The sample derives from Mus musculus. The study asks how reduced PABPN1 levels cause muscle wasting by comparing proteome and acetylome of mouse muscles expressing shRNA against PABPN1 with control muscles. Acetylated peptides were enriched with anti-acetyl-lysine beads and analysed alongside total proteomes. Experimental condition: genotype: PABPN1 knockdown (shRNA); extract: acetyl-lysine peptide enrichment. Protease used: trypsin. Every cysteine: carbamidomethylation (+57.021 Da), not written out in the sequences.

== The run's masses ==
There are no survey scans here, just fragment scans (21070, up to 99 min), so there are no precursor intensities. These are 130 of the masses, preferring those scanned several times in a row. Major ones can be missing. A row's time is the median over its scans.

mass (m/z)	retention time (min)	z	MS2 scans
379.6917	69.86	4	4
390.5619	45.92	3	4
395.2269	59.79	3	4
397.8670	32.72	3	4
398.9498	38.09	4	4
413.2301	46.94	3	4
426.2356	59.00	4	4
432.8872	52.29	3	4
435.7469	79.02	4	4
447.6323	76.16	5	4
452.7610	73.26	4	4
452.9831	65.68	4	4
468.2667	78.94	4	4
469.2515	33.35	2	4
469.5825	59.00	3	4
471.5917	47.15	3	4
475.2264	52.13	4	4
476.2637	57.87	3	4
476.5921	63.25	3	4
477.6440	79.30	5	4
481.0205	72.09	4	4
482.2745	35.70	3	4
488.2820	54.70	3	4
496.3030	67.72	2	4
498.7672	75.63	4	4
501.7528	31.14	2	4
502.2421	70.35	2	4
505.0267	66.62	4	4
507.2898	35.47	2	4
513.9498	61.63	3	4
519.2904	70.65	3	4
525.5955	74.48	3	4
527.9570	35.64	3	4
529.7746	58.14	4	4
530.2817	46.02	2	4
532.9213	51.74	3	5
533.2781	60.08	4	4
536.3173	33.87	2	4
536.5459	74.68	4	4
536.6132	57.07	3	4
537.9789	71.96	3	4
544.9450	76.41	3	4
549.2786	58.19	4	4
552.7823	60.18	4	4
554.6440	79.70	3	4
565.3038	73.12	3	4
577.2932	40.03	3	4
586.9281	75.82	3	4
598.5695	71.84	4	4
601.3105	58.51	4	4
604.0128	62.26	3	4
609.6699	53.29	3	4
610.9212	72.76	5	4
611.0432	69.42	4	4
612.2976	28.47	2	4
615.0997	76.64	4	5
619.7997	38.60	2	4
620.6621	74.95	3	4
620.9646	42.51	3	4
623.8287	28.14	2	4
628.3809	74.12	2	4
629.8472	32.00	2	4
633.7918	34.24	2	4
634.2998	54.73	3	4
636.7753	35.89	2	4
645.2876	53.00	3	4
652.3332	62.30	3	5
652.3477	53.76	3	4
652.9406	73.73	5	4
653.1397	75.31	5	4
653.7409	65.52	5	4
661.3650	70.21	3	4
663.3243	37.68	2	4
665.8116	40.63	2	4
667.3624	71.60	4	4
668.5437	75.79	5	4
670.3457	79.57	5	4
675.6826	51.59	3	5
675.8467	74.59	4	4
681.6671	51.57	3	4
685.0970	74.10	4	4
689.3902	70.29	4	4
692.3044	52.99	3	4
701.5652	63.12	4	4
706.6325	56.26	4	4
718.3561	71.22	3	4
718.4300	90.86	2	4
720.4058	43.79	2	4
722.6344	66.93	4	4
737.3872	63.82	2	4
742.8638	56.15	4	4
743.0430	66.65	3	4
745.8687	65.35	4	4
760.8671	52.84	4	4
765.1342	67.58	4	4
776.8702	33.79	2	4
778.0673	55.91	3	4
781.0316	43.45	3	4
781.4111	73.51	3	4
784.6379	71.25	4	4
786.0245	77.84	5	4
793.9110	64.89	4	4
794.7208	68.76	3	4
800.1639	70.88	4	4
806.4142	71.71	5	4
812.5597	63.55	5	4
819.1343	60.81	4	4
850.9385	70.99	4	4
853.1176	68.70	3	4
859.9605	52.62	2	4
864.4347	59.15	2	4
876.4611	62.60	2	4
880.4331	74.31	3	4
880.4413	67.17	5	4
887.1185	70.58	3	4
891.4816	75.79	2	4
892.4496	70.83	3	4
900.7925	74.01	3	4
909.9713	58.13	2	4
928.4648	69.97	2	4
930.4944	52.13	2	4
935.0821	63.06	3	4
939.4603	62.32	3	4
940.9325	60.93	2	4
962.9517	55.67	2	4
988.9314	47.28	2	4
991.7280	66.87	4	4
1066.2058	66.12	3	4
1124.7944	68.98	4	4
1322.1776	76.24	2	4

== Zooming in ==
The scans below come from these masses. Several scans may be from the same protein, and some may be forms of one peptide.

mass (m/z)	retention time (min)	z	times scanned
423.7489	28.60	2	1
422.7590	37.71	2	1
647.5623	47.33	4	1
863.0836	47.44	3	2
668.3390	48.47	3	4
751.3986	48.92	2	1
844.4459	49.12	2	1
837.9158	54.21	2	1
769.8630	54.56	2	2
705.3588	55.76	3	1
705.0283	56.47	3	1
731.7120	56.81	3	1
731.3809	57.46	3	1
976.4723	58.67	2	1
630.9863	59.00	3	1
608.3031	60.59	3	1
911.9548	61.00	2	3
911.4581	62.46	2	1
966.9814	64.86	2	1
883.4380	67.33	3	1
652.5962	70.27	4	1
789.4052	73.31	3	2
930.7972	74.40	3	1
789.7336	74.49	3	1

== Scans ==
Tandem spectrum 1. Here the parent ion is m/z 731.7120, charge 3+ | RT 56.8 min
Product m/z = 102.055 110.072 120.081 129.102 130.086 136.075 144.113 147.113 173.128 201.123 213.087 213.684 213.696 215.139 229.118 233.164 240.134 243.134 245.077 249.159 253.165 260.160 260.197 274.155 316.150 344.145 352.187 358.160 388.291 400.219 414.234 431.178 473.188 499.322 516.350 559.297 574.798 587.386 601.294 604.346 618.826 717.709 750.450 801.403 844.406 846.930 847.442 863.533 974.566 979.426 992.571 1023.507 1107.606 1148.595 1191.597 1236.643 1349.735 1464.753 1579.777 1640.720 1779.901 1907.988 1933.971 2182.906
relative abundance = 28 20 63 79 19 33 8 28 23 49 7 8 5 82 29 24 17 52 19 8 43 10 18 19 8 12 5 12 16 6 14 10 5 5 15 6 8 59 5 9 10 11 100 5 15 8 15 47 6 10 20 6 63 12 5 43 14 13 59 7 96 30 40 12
Assignment: LEK(+43.01)SIDDLEDELYAQKLK, probable
From: Tropomyosin alpha-1 chain (Tpm1, P58771)
Peak labels:
102.06  immonium E
129.10  y1-18
130.09  y1-17
136.08  immonium Y
147.11  y1
173.13  int SI-28
201.12  int SI
215.14  a2
229.12  int ID
243.13  b2
245.08  int ED
260.20  y2
316.15  int SID
344.15  int IDD
358.16  int DLE
388.29  y3
414.23  b3
431.18  int SIDD
473.19  int DDLE
499.32  y4-17
516.35  y4
587.39  y5
618.83  y10^2+
750.45  y6
844.41  b7
846.93  y14^2+
863.53  y7
974.57  y8-18
992.57  y8
1107.61  y9
1236.64  y10
1349.74  y11
1464.75  y12
1579.78  y13
1779.90  y15

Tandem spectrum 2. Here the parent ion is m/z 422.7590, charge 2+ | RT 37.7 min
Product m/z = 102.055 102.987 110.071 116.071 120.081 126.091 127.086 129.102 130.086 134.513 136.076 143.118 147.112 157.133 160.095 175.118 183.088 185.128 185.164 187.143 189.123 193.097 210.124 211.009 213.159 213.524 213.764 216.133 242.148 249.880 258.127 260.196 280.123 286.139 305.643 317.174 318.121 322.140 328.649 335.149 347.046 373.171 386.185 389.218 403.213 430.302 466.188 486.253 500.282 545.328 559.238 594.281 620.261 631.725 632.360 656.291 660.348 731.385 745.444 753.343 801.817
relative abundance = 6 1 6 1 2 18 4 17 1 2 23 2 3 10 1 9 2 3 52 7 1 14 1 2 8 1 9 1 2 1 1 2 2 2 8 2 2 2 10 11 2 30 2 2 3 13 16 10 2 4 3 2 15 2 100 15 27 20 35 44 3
Assignment: VLSDK(+42.01)LK, secure
From: Tropomyosin alpha-1 chain (Tpm1, P58771)
Peak labels:
126.09  immonium K(ac)-17
129.10  y1-18
130.09  y1-17
143.12  immonium K(ac)
147.11  y1
185.16  a2
213.16  b2
260.20  y2
373.17  int SDK(+42.01)
430.30  y3
486.25  int LSDK(+42.01)
545.33  y4
632.36  y5
745.44  y6

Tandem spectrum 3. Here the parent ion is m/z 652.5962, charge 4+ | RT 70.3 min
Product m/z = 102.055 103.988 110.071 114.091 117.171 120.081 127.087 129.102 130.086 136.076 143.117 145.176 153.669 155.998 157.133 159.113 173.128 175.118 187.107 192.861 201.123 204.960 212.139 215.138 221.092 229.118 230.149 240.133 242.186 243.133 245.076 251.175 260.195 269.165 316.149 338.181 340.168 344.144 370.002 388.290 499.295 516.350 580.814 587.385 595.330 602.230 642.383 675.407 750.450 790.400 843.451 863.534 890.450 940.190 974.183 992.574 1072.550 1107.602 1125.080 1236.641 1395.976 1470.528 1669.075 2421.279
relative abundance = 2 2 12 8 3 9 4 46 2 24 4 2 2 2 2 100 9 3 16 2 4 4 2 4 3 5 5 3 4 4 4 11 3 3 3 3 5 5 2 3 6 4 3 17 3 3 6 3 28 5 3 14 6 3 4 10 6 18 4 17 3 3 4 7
Compared with scan 1, this peptide measures about 414.24 Da heavier. Shared peaks include that scan's y3, y4, y5, y6, y7, y8, y9 and y10.
Assignment: SVTK(+42.01)LEKSIDDLEDELYAQKLK, uncertain / SVTKLEK(+42.01)SIDDLEDELYAQKLK, uncertain
Localization is not certain.
From: Tropomyosin alpha-1 chain (Tpm1, P58771)
Peak labels for the leading candidate:
102.06  immonium E
129.10  y1-18
130.09  y1-17
136.08  immonium Y
143.12  immonium K(ac)
159.11  a2
173.13  int VT-28
187.11  b2
201.12  int VT
215.14  int LE-28
229.12  int ID
242.19  y2-18
243.13  int LE
245.08  int ED
260.20  y2
316.15  int SID
344.14  int IDD
388.29  y3
516.35  y4
580.81  y19^4+
587.39  y5
750.45  y6
790.40  y13^2+
863.53  y7
890.45  y15^2+
992.57  y8
1107.60  y9
1236.64  y10
2421.28  y20

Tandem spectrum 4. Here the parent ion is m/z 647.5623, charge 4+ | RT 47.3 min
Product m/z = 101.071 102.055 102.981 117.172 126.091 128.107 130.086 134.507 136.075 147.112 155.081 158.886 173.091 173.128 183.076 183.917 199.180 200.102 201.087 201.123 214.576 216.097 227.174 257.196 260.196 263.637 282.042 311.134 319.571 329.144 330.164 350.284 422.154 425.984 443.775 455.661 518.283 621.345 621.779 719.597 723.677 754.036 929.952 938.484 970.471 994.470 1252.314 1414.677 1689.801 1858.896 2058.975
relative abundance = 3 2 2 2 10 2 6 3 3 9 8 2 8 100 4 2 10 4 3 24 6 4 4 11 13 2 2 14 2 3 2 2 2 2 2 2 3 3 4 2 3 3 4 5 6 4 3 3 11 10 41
Assignment: SLEAQAEK(+42.01)YSQKEDKYEEEIK, uncertain / SLEAQAEKYSQK(+42.01)EDKYEEEIK, outside chance
Localization is not certain.
From: Tropomyosin alpha-1 chain (Tpm1, P58771) (or a close relative)
Peak labels for the leading candidate:
101.07  immonium Q
102.06  immonium E
126.09  immonium K(ac)-17
130.09  y1-17
136.08  immonium Y
147.11  y1
173.09  int EA-28
173.13  a2
183.08  int EA-18
200.10  int AQ
201.09  int EA
201.12  b2
216.10  int SQ
260.20  y2
311.13  int EAQ-18
329.14  int EAQ
330.16  b3
422.15  int YEE
518.28  y4
929.95  y14^2+
938.48  y7
994.47  y15^2+
1858.90  y14
2058.98  y16

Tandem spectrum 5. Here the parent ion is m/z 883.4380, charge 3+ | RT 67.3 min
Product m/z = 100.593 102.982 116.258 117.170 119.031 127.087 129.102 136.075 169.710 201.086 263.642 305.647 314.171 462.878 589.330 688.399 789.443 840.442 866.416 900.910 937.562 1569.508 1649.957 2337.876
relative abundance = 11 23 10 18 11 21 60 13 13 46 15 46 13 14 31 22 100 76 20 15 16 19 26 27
Assignment: AELAESKCSELEEELKNVTNNLK, uncertain / AELSEGKCAELEEELK(+42.01)TVTNNLK selected as M+1, outside chance / AELSEGK(+42.01)CAELEEELKTVTNNLK selected as M+1, outside chance
Peak labels for the leading candidate:
129.10  y1-18
201.09  b2
314.17  b3
589.33  y5
688.40  y6

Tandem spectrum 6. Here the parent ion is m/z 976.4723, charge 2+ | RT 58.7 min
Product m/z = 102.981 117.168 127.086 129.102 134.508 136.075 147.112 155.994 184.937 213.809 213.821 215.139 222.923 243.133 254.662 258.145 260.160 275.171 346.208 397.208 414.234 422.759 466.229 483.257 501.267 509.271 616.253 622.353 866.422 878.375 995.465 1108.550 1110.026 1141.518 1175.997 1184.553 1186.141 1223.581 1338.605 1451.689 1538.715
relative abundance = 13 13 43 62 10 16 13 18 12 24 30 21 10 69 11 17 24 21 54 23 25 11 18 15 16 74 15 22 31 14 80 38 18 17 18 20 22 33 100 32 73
Assignment: LEK(+42.01)SIDDLEDELYAQK selected as M+1, probable
From: Tropomyosin alpha-1 chain (Tpm1, P58771)
Peak labels:
129.10  y1-18
136.08  immonium Y
147.11  y1
215.14  a2
243.13  b2
258.15  y2-17
275.17  y2
346.21  y3
509.27  y4
622.35  y5
866.42  y7
995.47  y8
1108.55  y9
1223.58  y10
1338.61  y11
1451.69  y12
1538.72  y13

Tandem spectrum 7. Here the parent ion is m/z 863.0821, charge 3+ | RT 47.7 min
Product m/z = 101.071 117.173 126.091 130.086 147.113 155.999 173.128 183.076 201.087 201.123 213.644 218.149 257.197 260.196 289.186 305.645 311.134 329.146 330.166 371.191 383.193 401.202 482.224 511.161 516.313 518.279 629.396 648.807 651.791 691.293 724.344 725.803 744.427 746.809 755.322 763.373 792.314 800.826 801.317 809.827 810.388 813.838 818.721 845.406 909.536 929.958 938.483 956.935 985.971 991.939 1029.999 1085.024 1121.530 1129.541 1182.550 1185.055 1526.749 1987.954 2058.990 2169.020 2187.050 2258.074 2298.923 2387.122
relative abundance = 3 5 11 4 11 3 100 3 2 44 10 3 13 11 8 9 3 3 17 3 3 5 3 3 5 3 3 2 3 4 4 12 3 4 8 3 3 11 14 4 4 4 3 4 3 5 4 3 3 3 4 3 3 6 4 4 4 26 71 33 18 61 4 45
Assignment: SLEAQAEK(+42.01)YSQKEDKYEEEIK, probable / SLEAQAEKYSQK(+42.01)EDKYEEEIK, outside chance
Localization is not certain.
From: Tropomyosin alpha-1 chain (Tpm1, P58771) (or a close relative)
Peak labels for the leading candidate:
101.07  immonium Q
126.09  immonium K(ac)-17
130.09  y1-17
147.11  y1
173.13  a2
183.08  int EA-18
201.09  int EA
201.12  b2
260.20  y2
311.13  int EAQ-18
329.15  int EAQ
330.17  b3
371.19  int AEK(+42.01)
383.19  b4-18
401.20  b4
518.28  y4
763.37  y12^2+
810.39  y6
929.96  y14^2+
938.48  y7
985.97  y15-17^2+
1030.00  y16^2+
1085.02  y17-18^2+
1129.54  y18^2+
1182.55  y9
1185.06  y19-18^2+
1987.95  y15
2058.99  y16
2169.02  y17-18
2187.05  y17
2258.07  y18
2387.12  y19

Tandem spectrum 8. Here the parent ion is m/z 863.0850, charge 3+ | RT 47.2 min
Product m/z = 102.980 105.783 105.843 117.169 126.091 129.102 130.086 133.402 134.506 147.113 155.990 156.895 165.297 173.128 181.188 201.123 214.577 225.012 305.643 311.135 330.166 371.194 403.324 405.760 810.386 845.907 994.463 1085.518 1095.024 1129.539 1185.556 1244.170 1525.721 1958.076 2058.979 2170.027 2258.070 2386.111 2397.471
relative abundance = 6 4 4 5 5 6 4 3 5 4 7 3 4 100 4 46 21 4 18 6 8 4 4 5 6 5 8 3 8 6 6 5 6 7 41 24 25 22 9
The same precursor as scan 7 and at about the same time. Recurring here: scan 7's b2, b3, y1, y6, y16, y18 and y18^2+.
Assignment: SLEAQAEK(+42.01)YSQKEDKYEEEIK, favoured / SLEAQAEKYSQK(+42.01)EDKYEEEIK, outside chance / SLEAQAEKYSQKEDK(+42.01)YEEEIK, outside chance
Localization is not certain.
From: Tropomyosin alpha-1 chain (Tpm1, P58771) (or a close relative)
Peak labels for the leading candidate:
126.09  immonium K(ac)-17
129.10  y1-18
130.09  y1-17
147.11  y1
173.13  a2
201.12  b2
330.17  b3
371.19  int AEK(+42.01)
810.39  y6
1085.52  y17-17^2+
1129.54  y18^2+
1185.56  y19-17^2+
1525.72  y12
2058.98  y16
2170.03  y17-17
2258.07  y18

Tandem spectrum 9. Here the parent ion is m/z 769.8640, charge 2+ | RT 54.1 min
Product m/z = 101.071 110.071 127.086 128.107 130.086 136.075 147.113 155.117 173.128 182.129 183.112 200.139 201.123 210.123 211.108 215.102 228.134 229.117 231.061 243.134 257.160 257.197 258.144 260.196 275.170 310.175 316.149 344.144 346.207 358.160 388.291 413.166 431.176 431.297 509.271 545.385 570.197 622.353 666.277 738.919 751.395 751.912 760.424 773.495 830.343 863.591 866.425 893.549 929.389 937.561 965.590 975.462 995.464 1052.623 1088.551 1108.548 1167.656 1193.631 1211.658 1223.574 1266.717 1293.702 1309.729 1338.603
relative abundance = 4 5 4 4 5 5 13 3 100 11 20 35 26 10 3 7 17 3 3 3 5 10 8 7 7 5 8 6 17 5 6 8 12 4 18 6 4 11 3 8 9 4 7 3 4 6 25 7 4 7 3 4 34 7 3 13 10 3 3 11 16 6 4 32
Assignment: SIDDLEDELYAQK, secure
From: Tropomyosin alpha-1 chain (Tpm1, P58771)
Peak labels:
101.07  immonium Q
130.09  y1-17
136.08  immonium Y
147.11  y1
173.13  a2
183.11  b2-18
201.12  b2
229.12  int ID
231.06  int DD
243.13  int LE
257.16  y2-18
258.14  y2-17
275.17  y2
316.15  b3
344.14  int IDD
346.21  y3
358.16  int DLE
413.17  b4-18
431.18  b4
509.27  y4
622.35  y5
751.40  y6
866.43  y7
995.46  y8
1108.55  y9
1223.57  y10
1338.60  y11

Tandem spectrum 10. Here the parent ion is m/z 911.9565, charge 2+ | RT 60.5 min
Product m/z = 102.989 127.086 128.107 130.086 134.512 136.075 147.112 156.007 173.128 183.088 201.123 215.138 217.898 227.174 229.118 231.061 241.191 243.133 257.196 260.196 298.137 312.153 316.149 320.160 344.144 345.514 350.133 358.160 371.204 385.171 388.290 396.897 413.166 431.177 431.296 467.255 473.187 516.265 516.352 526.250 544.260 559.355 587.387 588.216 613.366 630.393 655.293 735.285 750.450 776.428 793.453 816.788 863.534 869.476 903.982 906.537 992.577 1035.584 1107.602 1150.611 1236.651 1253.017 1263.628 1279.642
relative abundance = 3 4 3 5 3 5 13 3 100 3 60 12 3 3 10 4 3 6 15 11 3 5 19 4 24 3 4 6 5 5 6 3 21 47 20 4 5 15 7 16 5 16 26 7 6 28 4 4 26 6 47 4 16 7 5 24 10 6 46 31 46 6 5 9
Against scan 9, this peptide measures about 284.18 Da heavier. Shared peaks include that scan's b2, b3, b4 and y1. Moved by the same mass: that scan's y2 to 559.36 (y4 here), y3 to 630.39 (y5 here), y4 to 793.45 (y6 here), y5 to 906.54 (y7 here), y6 to 1035.58 (y8 here).
Assignment: SIDDLEDELYAQK(+43.01)LK, probable
From: Tropomyosin alpha-1 chain (Tpm1, P58771)
Peak labels:
130.09  y1-17
136.08  immonium Y
147.11  y1
173.13  a2
201.12  b2
215.14  int LE-28
229.12  int ID
231.06  int DD
243.13  int LE
260.20  y2
298.14  b3-18
316.15  b3
344.14  int IDD
358.16  int DLE
371.20  int AQK(+43.01)
413.17  b4-18
431.18  b4
431.30  y3
473.19  int DDLE
516.27  a5
526.25  b5-18
544.26  b5
559.36  y4
613.37  y5-17
630.39  y5
655.29  b6-18
776.43  y6-17
793.45  y6
906.54  y7
1035.58  y8
1150.61  y9
1279.64  y10

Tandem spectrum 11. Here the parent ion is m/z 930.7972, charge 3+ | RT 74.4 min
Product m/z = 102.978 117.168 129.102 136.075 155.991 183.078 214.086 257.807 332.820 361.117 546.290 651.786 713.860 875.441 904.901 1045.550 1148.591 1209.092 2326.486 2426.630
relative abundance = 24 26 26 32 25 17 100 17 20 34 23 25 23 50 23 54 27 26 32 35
Assignment: CAELEEELKTVTNNLK(+42.01)SLEAQAEK selected as M+1, uncertain
From: Tropomyosin alpha-1 chain (Tpm1, P58771), if the peptide is right
Peak labels:
129.10  y1-18
361.12  b3
546.29  y5
875.44  y8
1045.55  y9

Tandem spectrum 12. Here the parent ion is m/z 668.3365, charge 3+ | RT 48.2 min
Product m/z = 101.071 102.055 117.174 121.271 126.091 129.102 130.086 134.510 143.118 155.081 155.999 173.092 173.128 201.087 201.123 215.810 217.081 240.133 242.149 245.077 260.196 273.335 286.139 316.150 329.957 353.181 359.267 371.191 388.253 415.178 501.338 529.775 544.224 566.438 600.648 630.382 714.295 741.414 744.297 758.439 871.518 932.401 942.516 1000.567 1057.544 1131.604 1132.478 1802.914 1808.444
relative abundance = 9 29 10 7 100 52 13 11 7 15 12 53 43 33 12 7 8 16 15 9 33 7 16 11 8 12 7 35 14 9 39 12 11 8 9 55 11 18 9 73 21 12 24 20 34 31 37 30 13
Assignment: DEEKMELQEIQLK(+42.01)EAK, uncertain / DEEKMEIQEIQLK(+42.01)EAK, uncertain
These differ only by I and L, which have the same mass.
From: Tropomyosin alpha-1 chain (Tpm1, P58771) (or a close relative)
Peak labels for the leading candidate:
101.07  immonium Q
102.06  immonium E
126.09  immonium K(ac)-17
129.10  y1-18
130.09  y1-17
143.12  immonium K(ac)
201.12  y2-17
217.08  a2
245.08  b2
353.18  int ELQ-18
371.19  int ELQ
630.38  y5
741.41  y6-17
758.44  y6
871.52  y7
1000.57  y8
1132.48  b9

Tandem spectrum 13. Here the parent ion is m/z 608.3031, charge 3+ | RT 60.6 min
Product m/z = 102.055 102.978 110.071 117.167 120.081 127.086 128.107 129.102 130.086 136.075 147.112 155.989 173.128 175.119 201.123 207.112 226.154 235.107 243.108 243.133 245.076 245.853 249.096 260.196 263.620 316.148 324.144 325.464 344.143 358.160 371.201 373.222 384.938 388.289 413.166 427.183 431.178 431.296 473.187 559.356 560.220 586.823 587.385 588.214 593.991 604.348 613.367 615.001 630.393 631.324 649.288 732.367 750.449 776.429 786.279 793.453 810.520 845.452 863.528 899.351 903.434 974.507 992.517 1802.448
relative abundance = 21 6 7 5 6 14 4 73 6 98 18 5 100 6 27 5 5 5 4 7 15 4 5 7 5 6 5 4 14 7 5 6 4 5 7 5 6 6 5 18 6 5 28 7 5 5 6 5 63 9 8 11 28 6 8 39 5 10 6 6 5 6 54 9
Same neutral mass as scan 10, in a different charge state and at about the same time. Shared peaks include that scan's b3, b4, y1, y2, y3, y4, y5 and y6.
Assignment: SIDDLEDELYAQK(+43.01)LK, probable
From: Tropomyosin alpha-1 chain (Tpm1, P58771)
Peak labels:
102.06  immonium E
129.10  y1-18
130.09  y1-17
136.08  immonium Y
147.11  y1
173.13  a2
201.12  b2
207.11  int YA-28
235.11  int YA
243.13  int LE
245.08  int ED
260.20  y2
316.15  b3
344.14  int IDD
358.16  int DLE
371.20  int AQK(+43.01)
413.17  b4-18
431.18  b4
431.30  y3
473.19  int DDLE
559.36  y4
613.37  y5-17
630.39  y5
631.32  y10-18^2+
776.43  y6-17
793.45  y6
899.35  b8-18

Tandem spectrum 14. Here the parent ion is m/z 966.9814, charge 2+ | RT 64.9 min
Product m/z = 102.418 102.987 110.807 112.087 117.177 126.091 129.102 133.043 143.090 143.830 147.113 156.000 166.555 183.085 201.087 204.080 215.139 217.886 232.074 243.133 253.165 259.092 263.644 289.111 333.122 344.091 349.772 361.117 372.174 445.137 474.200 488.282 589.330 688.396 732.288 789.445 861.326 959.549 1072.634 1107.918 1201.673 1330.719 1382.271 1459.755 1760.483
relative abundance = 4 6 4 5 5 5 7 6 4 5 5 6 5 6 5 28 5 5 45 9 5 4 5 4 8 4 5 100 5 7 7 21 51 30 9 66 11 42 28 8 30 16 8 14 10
Assignment: CAELEEELK(+42.01)TVTNNLK, secure
From: Tropomyosin alpha-1 chain (Tpm1, P58771)
Peak labels:
126.09  immonium K(ac)-17
129.10  y1-18
133.04  a1
147.11  y1
201.09  int AE
204.08  a2
215.14  int EL-28
232.07  b2
243.13  int EL
259.09  int EE
333.12  a3
361.12  b3
372.17  int ELE
474.20  b4
488.28  y4
589.33  y5
688.40  y6
732.29  b6
789.45  y7
861.33  b7
959.55  y8
1072.63  y9
1201.67  y10
1330.72  y11
1459.76  y12

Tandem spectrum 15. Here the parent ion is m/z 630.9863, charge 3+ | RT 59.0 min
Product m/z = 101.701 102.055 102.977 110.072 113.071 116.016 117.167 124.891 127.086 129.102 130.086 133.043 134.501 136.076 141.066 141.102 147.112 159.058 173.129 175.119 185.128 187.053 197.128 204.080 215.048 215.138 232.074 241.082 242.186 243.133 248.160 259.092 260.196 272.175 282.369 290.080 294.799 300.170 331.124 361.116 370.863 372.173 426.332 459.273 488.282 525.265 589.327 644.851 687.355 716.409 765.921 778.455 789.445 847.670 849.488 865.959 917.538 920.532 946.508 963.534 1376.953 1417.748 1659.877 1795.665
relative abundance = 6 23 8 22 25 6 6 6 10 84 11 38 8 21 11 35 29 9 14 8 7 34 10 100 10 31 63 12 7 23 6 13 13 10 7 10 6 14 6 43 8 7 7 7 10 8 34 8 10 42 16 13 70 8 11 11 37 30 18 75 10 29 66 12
Relative to scan 14, the neutral mass is about 42.01 Da lighter. Shared peaks include scan 14's b2, b3, y1, y4, y5 and y7. Shifted by that mass: that scan's y8 to 917.54, y12 to 1417.75.
Assignment: CAELEEELKTVTNNLK, secure
From: Tropomyosin alpha-1 chain (Tpm1, P58771)
Peak labels:
102.06  immonium E
129.10  y1-18
130.09  y1-17
133.04  a1
147.11  y1
204.08  a2
215.14  int EL-28
232.07  b2
241.08  int EE-18
242.19  y2-18
243.13  int EL
259.09  int EE
260.20  y2
361.12  b3
372.17  int ELE
459.27  y8^2+
488.28  y4
589.33  y5
644.85  y11^2+
765.92  y13^2+
789.45  y7
865.96  y15^2+
917.54  y8
1417.75  y12
1659.88  y14

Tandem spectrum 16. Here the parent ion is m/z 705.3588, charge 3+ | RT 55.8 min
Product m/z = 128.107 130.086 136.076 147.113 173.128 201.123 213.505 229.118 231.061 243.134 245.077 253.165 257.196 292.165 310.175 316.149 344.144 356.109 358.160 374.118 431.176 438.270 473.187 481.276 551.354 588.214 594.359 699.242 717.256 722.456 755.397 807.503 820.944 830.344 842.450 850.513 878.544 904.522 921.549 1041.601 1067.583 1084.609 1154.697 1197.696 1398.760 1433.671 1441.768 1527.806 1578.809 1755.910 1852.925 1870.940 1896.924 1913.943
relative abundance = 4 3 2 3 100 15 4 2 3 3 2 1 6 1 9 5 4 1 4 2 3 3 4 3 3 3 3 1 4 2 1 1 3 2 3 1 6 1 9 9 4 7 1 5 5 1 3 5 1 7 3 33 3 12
Relative to scan 10, this peptide measures about 291.16 Da heavier. The peaks in common include scan 10's b2, b3, b4 and y1. Moved by the same mass: scan 10's y2 to 551.35 (y4 here), y3 to 722.46 (y5 here), y4 to 850.51 (y6 here), y5 to 921.55 (y7 here), y6 to 1084.61 (y8 here).
Assignment: SIDDLEDELYAQK(+43.01)LKYK, uncertain / SIDDLEDELYAQKLK(+43.01)YK, outside chance
Localization is not certain.
From: Tropomyosin alpha-1 chain (Tpm1, P58771)
Peak labels for the leading candidate:
130.09  y1-17
136.08  immonium Y
147.11  y1
173.13  a2
201.12  b2
229.12  int ID
231.06  int DD
243.13  int LE
245.08  int ED
292.17  y2-18
310.18  y2
316.15  b3
344.14  int IDD
356.11  int EDE-18
358.16  int DLE
374.12  int EDE
431.18  b4
438.27  y3
473.19  int DDLE
551.35  y4
722.46  y5
842.45  y13^2+
850.51  y6
904.52  y7-17
921.55  y7
1067.58  y8-17
1084.61  y8
1197.70  y9
1441.77  y11
1896.92  y15-17
1913.94  y15

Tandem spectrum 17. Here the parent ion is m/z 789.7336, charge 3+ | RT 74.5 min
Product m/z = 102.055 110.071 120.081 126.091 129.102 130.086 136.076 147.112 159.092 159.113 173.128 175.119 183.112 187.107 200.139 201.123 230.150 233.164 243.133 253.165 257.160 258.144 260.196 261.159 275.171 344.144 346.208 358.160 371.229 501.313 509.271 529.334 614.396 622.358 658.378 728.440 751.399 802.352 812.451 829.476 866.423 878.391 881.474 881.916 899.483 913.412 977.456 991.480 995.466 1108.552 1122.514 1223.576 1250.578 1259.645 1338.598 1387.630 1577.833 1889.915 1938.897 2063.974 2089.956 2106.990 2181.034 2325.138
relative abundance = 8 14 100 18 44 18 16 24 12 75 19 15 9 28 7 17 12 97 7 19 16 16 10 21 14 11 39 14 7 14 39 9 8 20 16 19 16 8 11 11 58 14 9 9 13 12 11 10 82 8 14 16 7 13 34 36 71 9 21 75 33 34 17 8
Compared with scan 9, the neutral mass is about 828.47 Da heavier. The peaks in common include scan 9's y4, y5, y6, y7, y8, y9, y10 and y11. Shifted by that mass: scan 9's b4 to 1259.65 (b11 here).
Assignment: SVTKLEK(+43.01)SIDDLEDELYAQK, probable
From: Tropomyosin alpha-1 chain (Tpm1, P58771)
Peak labels:
102.06  immonium E
129.10  y1-18
130.09  y1-17
136.08  immonium Y
147.11  y1
159.11  a2
187.11  b2
257.16  y2-18
258.14  y2-17
275.17  y2
344.14  int IDD
346.21  y3
358.16  int DLE
371.23  int KLE
509.27  y4
529.33  b5
622.36  y5
658.38  b6
751.40  y6
812.45  b7-17
829.48  b7
866.42  y7
899.48  b8-17
977.46  y8-18
995.47  y8
1108.55  y9
1223.58  y10
1259.65  b11
1338.60  y11

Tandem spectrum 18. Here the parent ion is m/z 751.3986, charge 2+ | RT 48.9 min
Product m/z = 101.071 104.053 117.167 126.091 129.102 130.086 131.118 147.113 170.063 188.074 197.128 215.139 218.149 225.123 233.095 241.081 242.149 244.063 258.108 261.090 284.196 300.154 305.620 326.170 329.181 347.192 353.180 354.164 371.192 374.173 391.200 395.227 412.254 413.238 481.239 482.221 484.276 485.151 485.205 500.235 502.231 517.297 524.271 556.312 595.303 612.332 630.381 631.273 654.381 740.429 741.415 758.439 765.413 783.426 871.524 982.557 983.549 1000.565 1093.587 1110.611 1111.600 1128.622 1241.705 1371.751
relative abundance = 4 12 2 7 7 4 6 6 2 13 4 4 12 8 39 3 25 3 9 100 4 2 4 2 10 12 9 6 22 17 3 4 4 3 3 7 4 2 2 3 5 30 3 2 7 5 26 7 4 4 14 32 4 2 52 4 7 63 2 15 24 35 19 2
Assignment: MELQEIQLK(+42.01)EAK, uncertain / MEIQEIQLK(+42.01)EAK, uncertain
These differ only by I and L, which have the same mass.
From: Tropomyosin alpha-1 chain (Tpm1, P58771) (or a close relative)
Peak labels for the leading candidate:
101.07  immonium Q
104.05  immonium M
126.09  immonium K(ac)-17
129.10  y1-18
130.09  y1-17
147.11  y1
218.15  y2
233.10  a2
242.15  int LQ
258.11  int QE
261.09  b2
284.20  int LK(+42.01)
300.15  int K(+42.01)E
329.18  y3-18
347.19  y3
353.18  int ELQ-18
371.19  int ELQ
374.17  b3
395.23  int LK(+42.01)E-18
412.25  int QLK(+42.01)
413.24  int LK(+42.01)E
484.28  int LQEI
485.21  b4-17
500.24  int ELQE
502.23  b4
517.30  y4
630.38  y5
631.27  b5
740.43  y6-18
741.42  y6-17
758.44  y6
871.52  y7
982.56  y8-18
1000.57  y8
1110.61  y9-18
1111.60  y9-17
1128.62  y9
1241.71  y10

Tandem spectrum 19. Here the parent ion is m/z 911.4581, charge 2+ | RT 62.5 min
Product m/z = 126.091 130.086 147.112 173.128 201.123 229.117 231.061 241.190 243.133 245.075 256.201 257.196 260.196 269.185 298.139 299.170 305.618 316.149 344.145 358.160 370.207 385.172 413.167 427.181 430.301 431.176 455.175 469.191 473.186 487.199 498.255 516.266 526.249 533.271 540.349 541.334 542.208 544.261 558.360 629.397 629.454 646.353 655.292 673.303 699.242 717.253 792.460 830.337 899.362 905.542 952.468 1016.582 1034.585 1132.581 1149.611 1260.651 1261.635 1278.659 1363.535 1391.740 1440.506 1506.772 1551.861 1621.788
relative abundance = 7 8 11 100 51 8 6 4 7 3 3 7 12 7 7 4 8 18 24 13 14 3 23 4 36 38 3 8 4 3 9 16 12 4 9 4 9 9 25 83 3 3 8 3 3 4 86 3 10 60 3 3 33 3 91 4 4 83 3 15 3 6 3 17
Compared with scan 13, this peptide measures about 0.99 Da lighter. Recurring here: that scan's b2, b3, b4, y1 and y2. Moved by the same mass: that scan's y3 to 430.30, y4 to 558.36, y5 to 629.40, y6 to 792.46.
Assignment: SIDDLEDELYAQK(+42.01)LK, secure
From: Tropomyosin alpha-1 chain (Tpm1, P58771)
Peak labels:
126.09  immonium K(ac)-17
130.09  y1-17
147.11  y1
173.13  a2
201.12  b2
229.12  int ID
231.06  int DD
243.13  int LE
245.08  int ED
260.20  y2
298.14  b3-18
299.17  int QK(+42.01)
316.15  b3
344.15  int IDD
358.16  int DLE
370.21  int AQK(+42.01)
413.17  b4-18
430.30  y3
431.18  b4
473.19  int DDLE
487.20  int LEDE
516.27  a5
526.25  b5-18
533.27  int YAQK(+42.01)
540.35  y4-18
541.33  y4-17
544.26  b5
558.36  y4
629.40  y5
655.29  b6-18
673.30  b6
792.46  y6
899.36  b8-18
905.54  y7
1016.58  y8-18
1034.59  y8
1132.58  y9-17
1149.61  y9
1260.65  y10-18
1261.64  y10-17
1278.66  y10
1391.74  y11
1506.77  y12
1621.79  y13

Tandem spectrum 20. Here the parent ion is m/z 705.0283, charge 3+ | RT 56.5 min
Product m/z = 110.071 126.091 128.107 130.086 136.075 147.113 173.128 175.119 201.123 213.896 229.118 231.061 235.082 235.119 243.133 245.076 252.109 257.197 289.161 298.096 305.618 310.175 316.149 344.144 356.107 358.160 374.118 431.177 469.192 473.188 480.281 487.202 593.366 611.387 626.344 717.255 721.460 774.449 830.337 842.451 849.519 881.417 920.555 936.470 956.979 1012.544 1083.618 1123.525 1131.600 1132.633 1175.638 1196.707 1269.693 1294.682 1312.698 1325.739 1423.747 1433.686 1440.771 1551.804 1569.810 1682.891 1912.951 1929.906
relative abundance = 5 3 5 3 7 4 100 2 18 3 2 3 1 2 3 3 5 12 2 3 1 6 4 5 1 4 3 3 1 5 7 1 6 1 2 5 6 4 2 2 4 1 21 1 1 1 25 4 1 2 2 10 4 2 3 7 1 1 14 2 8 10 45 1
Relative to scan 19, this peptide measures about 291.16 Da heavier. Shared peaks include scan 19's b2, b3, b4 and y1. Moved by the same mass: that scan's y3 to 721.46 (y5 here), y4 to 849.52 (y6 here), y5 to 920.56 (y7 here), y6 to 1083.62 (y8 here), y7 to 1196.71 (y9 here).
Assignment: SIDDLEDELYAQKLK(+42.01)YK, secure
From: Tropomyosin alpha-1 chain (Tpm1, P58771)
Peak labels:
126.09  immonium K(ac)-17
130.09  y1-17
136.08  immonium Y
147.11  y1
173.13  a2
201.12  b2
229.12  int ID
231.06  int DD
243.13  int LE
245.08  int ED
310.18  y2
316.15  b3
344.14  int IDD
356.11  int EDE-18
358.16  int DLE
374.12  int EDE
431.18  b4
473.19  int DDLE
480.28  y3
487.20  int LEDE
593.37  y4
721.46  y5
849.52  y6
920.56  y7
956.98  y15^2+
1083.62  y8
1196.71  y9
1325.74  y10
1423.75  y11-17
1440.77  y11
1551.80  y12-18
1569.81  y12
1682.89  y13
1912.95  y15

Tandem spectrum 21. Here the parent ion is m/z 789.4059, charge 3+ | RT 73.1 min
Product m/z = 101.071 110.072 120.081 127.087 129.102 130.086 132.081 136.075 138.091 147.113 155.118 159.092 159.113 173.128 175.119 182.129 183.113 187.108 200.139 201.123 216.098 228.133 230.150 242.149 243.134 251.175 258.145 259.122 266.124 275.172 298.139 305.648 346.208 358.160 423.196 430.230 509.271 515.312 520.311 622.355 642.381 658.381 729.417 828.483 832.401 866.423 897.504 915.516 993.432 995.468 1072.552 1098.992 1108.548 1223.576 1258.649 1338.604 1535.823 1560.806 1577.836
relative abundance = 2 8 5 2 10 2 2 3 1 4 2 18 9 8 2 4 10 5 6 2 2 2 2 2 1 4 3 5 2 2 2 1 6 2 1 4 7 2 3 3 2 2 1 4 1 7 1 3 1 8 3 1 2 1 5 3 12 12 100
Against scan 17, this peptide measures about 0.98 Da lighter. Shared peaks include scan 17's y3, y4, y5, y7, y8, y9, y10 and y11. Shifted by that mass: scan 17's b7 to 828.48, b11 to 1258.65.
Assignment: SVTKLEK(+42.01)SIDDLEDELYAQK, probable
From: Tropomyosin alpha-1 chain (Tpm1, P58771)
Peak labels:
101.07  immonium Q
129.10  y1-18
130.09  y1-17
136.08  immonium Y
138.09  y2^2+
147.11  y1
159.11  a2
187.11  b2
258.15  y2-17
275.17  y2
346.21  y3
358.16  int DLE
509.27  y4
622.36  y5
658.38  b6
828.48  b7
866.42  y7
897.50  b8-18
915.52  b8
995.47  y8
1108.55  y9
1223.58  y10
1258.65  b11
1338.60  y11

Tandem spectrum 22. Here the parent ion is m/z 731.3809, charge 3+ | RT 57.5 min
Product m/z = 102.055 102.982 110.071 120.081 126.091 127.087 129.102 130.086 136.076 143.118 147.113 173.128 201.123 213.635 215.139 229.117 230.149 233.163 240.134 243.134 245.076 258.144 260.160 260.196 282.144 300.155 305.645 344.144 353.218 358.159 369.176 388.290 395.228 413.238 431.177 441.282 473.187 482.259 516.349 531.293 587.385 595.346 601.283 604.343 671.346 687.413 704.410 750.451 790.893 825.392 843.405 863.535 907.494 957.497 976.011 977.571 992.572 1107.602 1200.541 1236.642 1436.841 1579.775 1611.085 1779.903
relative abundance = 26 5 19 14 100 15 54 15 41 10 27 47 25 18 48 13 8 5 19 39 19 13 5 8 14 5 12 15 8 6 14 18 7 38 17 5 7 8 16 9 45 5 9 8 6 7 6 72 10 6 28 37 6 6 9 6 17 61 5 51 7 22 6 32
Against scan 1, the neutral mass is about 0.99 Da lighter. Recurring here: scan 1's y5, y6, y7, y8, y9, y10, y13 and y15. Moved by the same mass: scan 1's b3 to 413.24, b7 to 843.41.
Assignment: LEK(+42.01)SIDDLEDELYAQKLK, secure
From: Tropomyosin alpha-1 chain (Tpm1, P58771)
Peak labels:
102.06  immonium E
126.09  immonium K(ac)-17
129.10  y1-18
130.09  y1-17
136.08  immonium Y
143.12  immonium K(ac)
147.11  y1
173.13  int SI-28
201.12  int SI
215.14  a2
229.12  int ID
230.15  int K(+42.01)S-28
240.13  int K(+42.01)S-18
243.13  b2
245.08  int ED
258.14  int K(+42.01)S
260.20  y2
282.14  int EK(+42.01)-18
300.16  int EK(+42.01)
344.14  int IDD
358.16  int DLE
388.29  y3
395.23  b3-18
413.24  b3
431.18  int SIDD
441.28  int AQKL
473.19  int DDLE
482.26  b4-18
516.35  y4
587.39  y5
595.35  b5-18
750.45  y6
825.39  b7-18
843.41  b7
863.54  y7
992.57  y8
1107.60  y9
1236.64  y10
1579.78  y13
1779.90  y15

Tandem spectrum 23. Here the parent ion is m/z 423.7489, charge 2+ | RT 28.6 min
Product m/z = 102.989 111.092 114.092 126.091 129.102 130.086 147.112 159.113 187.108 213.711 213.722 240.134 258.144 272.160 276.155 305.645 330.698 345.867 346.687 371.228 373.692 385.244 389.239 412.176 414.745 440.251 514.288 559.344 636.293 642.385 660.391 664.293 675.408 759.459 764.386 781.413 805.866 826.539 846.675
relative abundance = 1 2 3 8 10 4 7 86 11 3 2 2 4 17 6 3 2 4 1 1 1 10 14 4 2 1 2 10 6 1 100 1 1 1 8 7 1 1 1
Assignment: SVTK(+42.01)LEK, secure
From: Tropomyosin alpha-1 chain (Tpm1, P58771)
Peak labels:
126.09  immonium K(ac)-17
129.10  y1-18
130.09  y1-17
147.11  y1
159.11  a2
187.11  b2
258.14  y2-18
272.16  int TK(+42.01)
276.16  y2
330.70  y5^2+
371.23  y3-18
385.24  int TK(+42.01)L
389.24  y3
414.75  prec-18^2+
440.25  b4-18
514.29  int TK(+42.01)LE
559.34  y4
642.39  y5-18
660.39  y5
759.46  y6

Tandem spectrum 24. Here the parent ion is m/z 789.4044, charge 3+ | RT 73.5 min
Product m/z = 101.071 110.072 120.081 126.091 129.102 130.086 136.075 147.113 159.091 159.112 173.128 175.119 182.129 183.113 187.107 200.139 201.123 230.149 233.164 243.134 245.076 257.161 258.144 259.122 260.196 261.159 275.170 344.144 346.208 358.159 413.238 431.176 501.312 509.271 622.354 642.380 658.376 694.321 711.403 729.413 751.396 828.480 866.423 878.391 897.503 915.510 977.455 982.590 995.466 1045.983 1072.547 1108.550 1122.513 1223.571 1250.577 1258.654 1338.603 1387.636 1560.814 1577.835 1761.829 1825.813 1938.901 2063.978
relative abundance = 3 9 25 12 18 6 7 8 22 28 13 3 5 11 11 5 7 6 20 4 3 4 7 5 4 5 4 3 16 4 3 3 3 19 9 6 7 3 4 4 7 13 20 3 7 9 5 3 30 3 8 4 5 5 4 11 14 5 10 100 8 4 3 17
Same precursor as scan 21 and at about the same time. Recurring here: that scan's y3, y4, y5, y7, y8, y9, y10 and y11.
Assignment: SVTKLEK(+42.01)SIDDLEDELYAQK, secure
From: Tropomyosin alpha-1 chain (Tpm1, P58771)
Peak labels:
101.07  immonium Q
126.09  immonium K(ac)-17
129.10  y1-18
130.09  y1-17
136.08  immonium Y
147.11  y1
159.11  a2
187.11  b2
257.16  y2-18
258.14  y2-17
275.17  y2
344.14  int IDD
346.21  y3
358.16  int DLE
413.24  int LEK(+42.01)
431.18  int SIDD
509.27  y4
622.35  y5
658.38  b6
751.40  y6
828.48  b7
866.42  y7
897.50  b8-18
915.51  b8
977.46  y8-18
995.47  y8
1108.55  y9
1223.57  y10
1258.65  b11
1338.60  y11

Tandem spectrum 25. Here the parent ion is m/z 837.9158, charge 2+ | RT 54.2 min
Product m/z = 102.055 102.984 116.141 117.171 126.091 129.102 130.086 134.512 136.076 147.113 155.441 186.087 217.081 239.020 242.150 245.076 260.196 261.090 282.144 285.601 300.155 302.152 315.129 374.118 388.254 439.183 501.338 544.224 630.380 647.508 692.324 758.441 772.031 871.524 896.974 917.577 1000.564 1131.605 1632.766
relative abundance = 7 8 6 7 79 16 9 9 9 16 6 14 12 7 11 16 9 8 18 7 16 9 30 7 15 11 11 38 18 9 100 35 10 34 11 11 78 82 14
Assignment: DEEK(+42.01)MELQEIQLK, uncertain / DEEK(+42.01)MEIQEIQLK, uncertain
These differ only by I and L, which have the same mass.
From: Tropomyosin alpha-1 chain (Tpm1, P58771) (or a close relative)
Peak labels for the leading candidate:
102.06  immonium E
126.09  immonium K(ac)-17
129.10  y1-18
130.09  y1-17
147.11  y1
217.08  a2
242.15  int LQ
245.08  b2
260.20  y2
261.09  int ME
282.14  int EK(+42.01)-18
300.16  int EK(+42.01)
302.15  int K(+42.01)M
374.12  b3
388.25  y3
501.34  y4
544.22  b4
630.38  y5
758.44  y6
871.52  y7
1000.56  y8
1131.61  y9

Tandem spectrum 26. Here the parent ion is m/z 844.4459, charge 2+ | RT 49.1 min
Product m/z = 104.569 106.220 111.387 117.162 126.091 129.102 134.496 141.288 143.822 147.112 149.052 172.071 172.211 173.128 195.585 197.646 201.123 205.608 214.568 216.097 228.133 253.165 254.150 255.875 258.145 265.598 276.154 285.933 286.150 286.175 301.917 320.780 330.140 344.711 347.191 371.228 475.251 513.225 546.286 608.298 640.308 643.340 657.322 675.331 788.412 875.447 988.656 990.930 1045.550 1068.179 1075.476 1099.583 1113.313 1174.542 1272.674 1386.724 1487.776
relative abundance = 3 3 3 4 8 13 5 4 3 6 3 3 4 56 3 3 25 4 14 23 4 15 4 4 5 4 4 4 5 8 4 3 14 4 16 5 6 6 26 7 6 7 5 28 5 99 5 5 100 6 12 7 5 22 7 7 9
Assignment: TVTNNLK(+42.01)SLEAQAEK, secure
From: Tropomyosin alpha-1 chain (Tpm1, P58771)
Peak labels:
126.09  immonium K(ac)-17
129.10  y1-18
147.11  y1
173.13  a2
201.12  b2
216.10  int TN
228.13  int NL
258.15  y2-18
276.15  y2
330.14  int TNN
347.19  y3
371.23  int LK(+42.01)S
475.25  y4
513.23  b5-17
546.29  y5
643.34  b6
657.32  y6-18
675.33  y6
788.41  y7
875.45  y8
1045.55  y9
1272.67  y11
1386.72  y12
1487.78  y13

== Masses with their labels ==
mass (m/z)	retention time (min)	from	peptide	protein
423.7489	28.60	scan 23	SVTK(+42.01)LEK	Tpm1
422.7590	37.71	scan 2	VLSDK(+42.01)LK	Tpm1
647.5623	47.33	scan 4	SLEAQAEK(+42.01)YSQKEDKYEEEIK (site uncertain)	Tpm1 (or a close relative)
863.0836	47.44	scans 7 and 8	SLEAQAEK(+42.01)YSQKEDKYEEEIK (site uncertain)	Tpm1 (or a close relative)
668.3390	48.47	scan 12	DEEKMELQEIQLK(+42.01)EAK (I or L uncertain)	Tpm1 (or a close relative)
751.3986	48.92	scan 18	MELQEIQLK(+42.01)EAK (I or L uncertain)	Tpm1 (or a close relative)
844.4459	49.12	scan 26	TVTNNLK(+42.01)SLEAQAEK	Tpm1
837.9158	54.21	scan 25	DEEK(+42.01)MELQEIQLK (I or L uncertain)	Tpm1 (or a close relative)
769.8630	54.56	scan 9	SIDDLEDELYAQK	Tpm1
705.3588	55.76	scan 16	SIDDLEDELYAQK(+43.01)LKYK (site uncertain)	Tpm1
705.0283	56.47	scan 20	SIDDLEDELYAQKLK(+42.01)YK	Tpm1
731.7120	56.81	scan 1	LEK(+43.01)SIDDLEDELYAQKLK	Tpm1
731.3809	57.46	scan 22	LEK(+42.01)SIDDLEDELYAQKLK	Tpm1
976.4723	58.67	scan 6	LEK(+42.01)SIDDLEDELYAQK selected as M+1	Tpm1
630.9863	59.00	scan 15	CAELEEELKTVTNNLK	Tpm1
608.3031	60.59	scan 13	SIDDLEDELYAQK(+43.01)LK	Tpm1
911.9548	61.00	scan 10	SIDDLEDELYAQK(+43.01)LK	Tpm1
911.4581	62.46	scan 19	SIDDLEDELYAQK(+42.01)LK	Tpm1
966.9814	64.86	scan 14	CAELEEELK(+42.01)TVTNNLK	Tpm1
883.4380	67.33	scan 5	AELAESKCSELEEELKNVTNNLK (only a guess)	-
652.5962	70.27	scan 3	SVTK(+42.01)LEKSIDDLEDELYAQKLK (site uncertain)	Tpm1
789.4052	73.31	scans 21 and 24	SVTKLEK(+42.01)SIDDLEDELYAQK	Tpm1
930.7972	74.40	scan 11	CAELEEELKTVTNNLK(+42.01)SLEAQAEK selected as M+1 (uncertain)	Tpm1, if the peptide is right
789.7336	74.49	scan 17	SVTKLEK(+43.01)SIDDLEDELYAQK	Tpm1

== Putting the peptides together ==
- Scans 1, 2, 3, 4, 6, 7, 8, 9, 10, 12, 13, 14, 15, 16, 17, 18, 19, 20, 21, 22, 23, 24, 25 and 26: 15 peptides of Tropomyosin alpha-1 chain (Tpm1, P58771). These scans cover residues 137-152, 190-233 and 245-268 of its 284 residues. 4 of the peptides could also come from a close relative. Scan 11 may belong here too.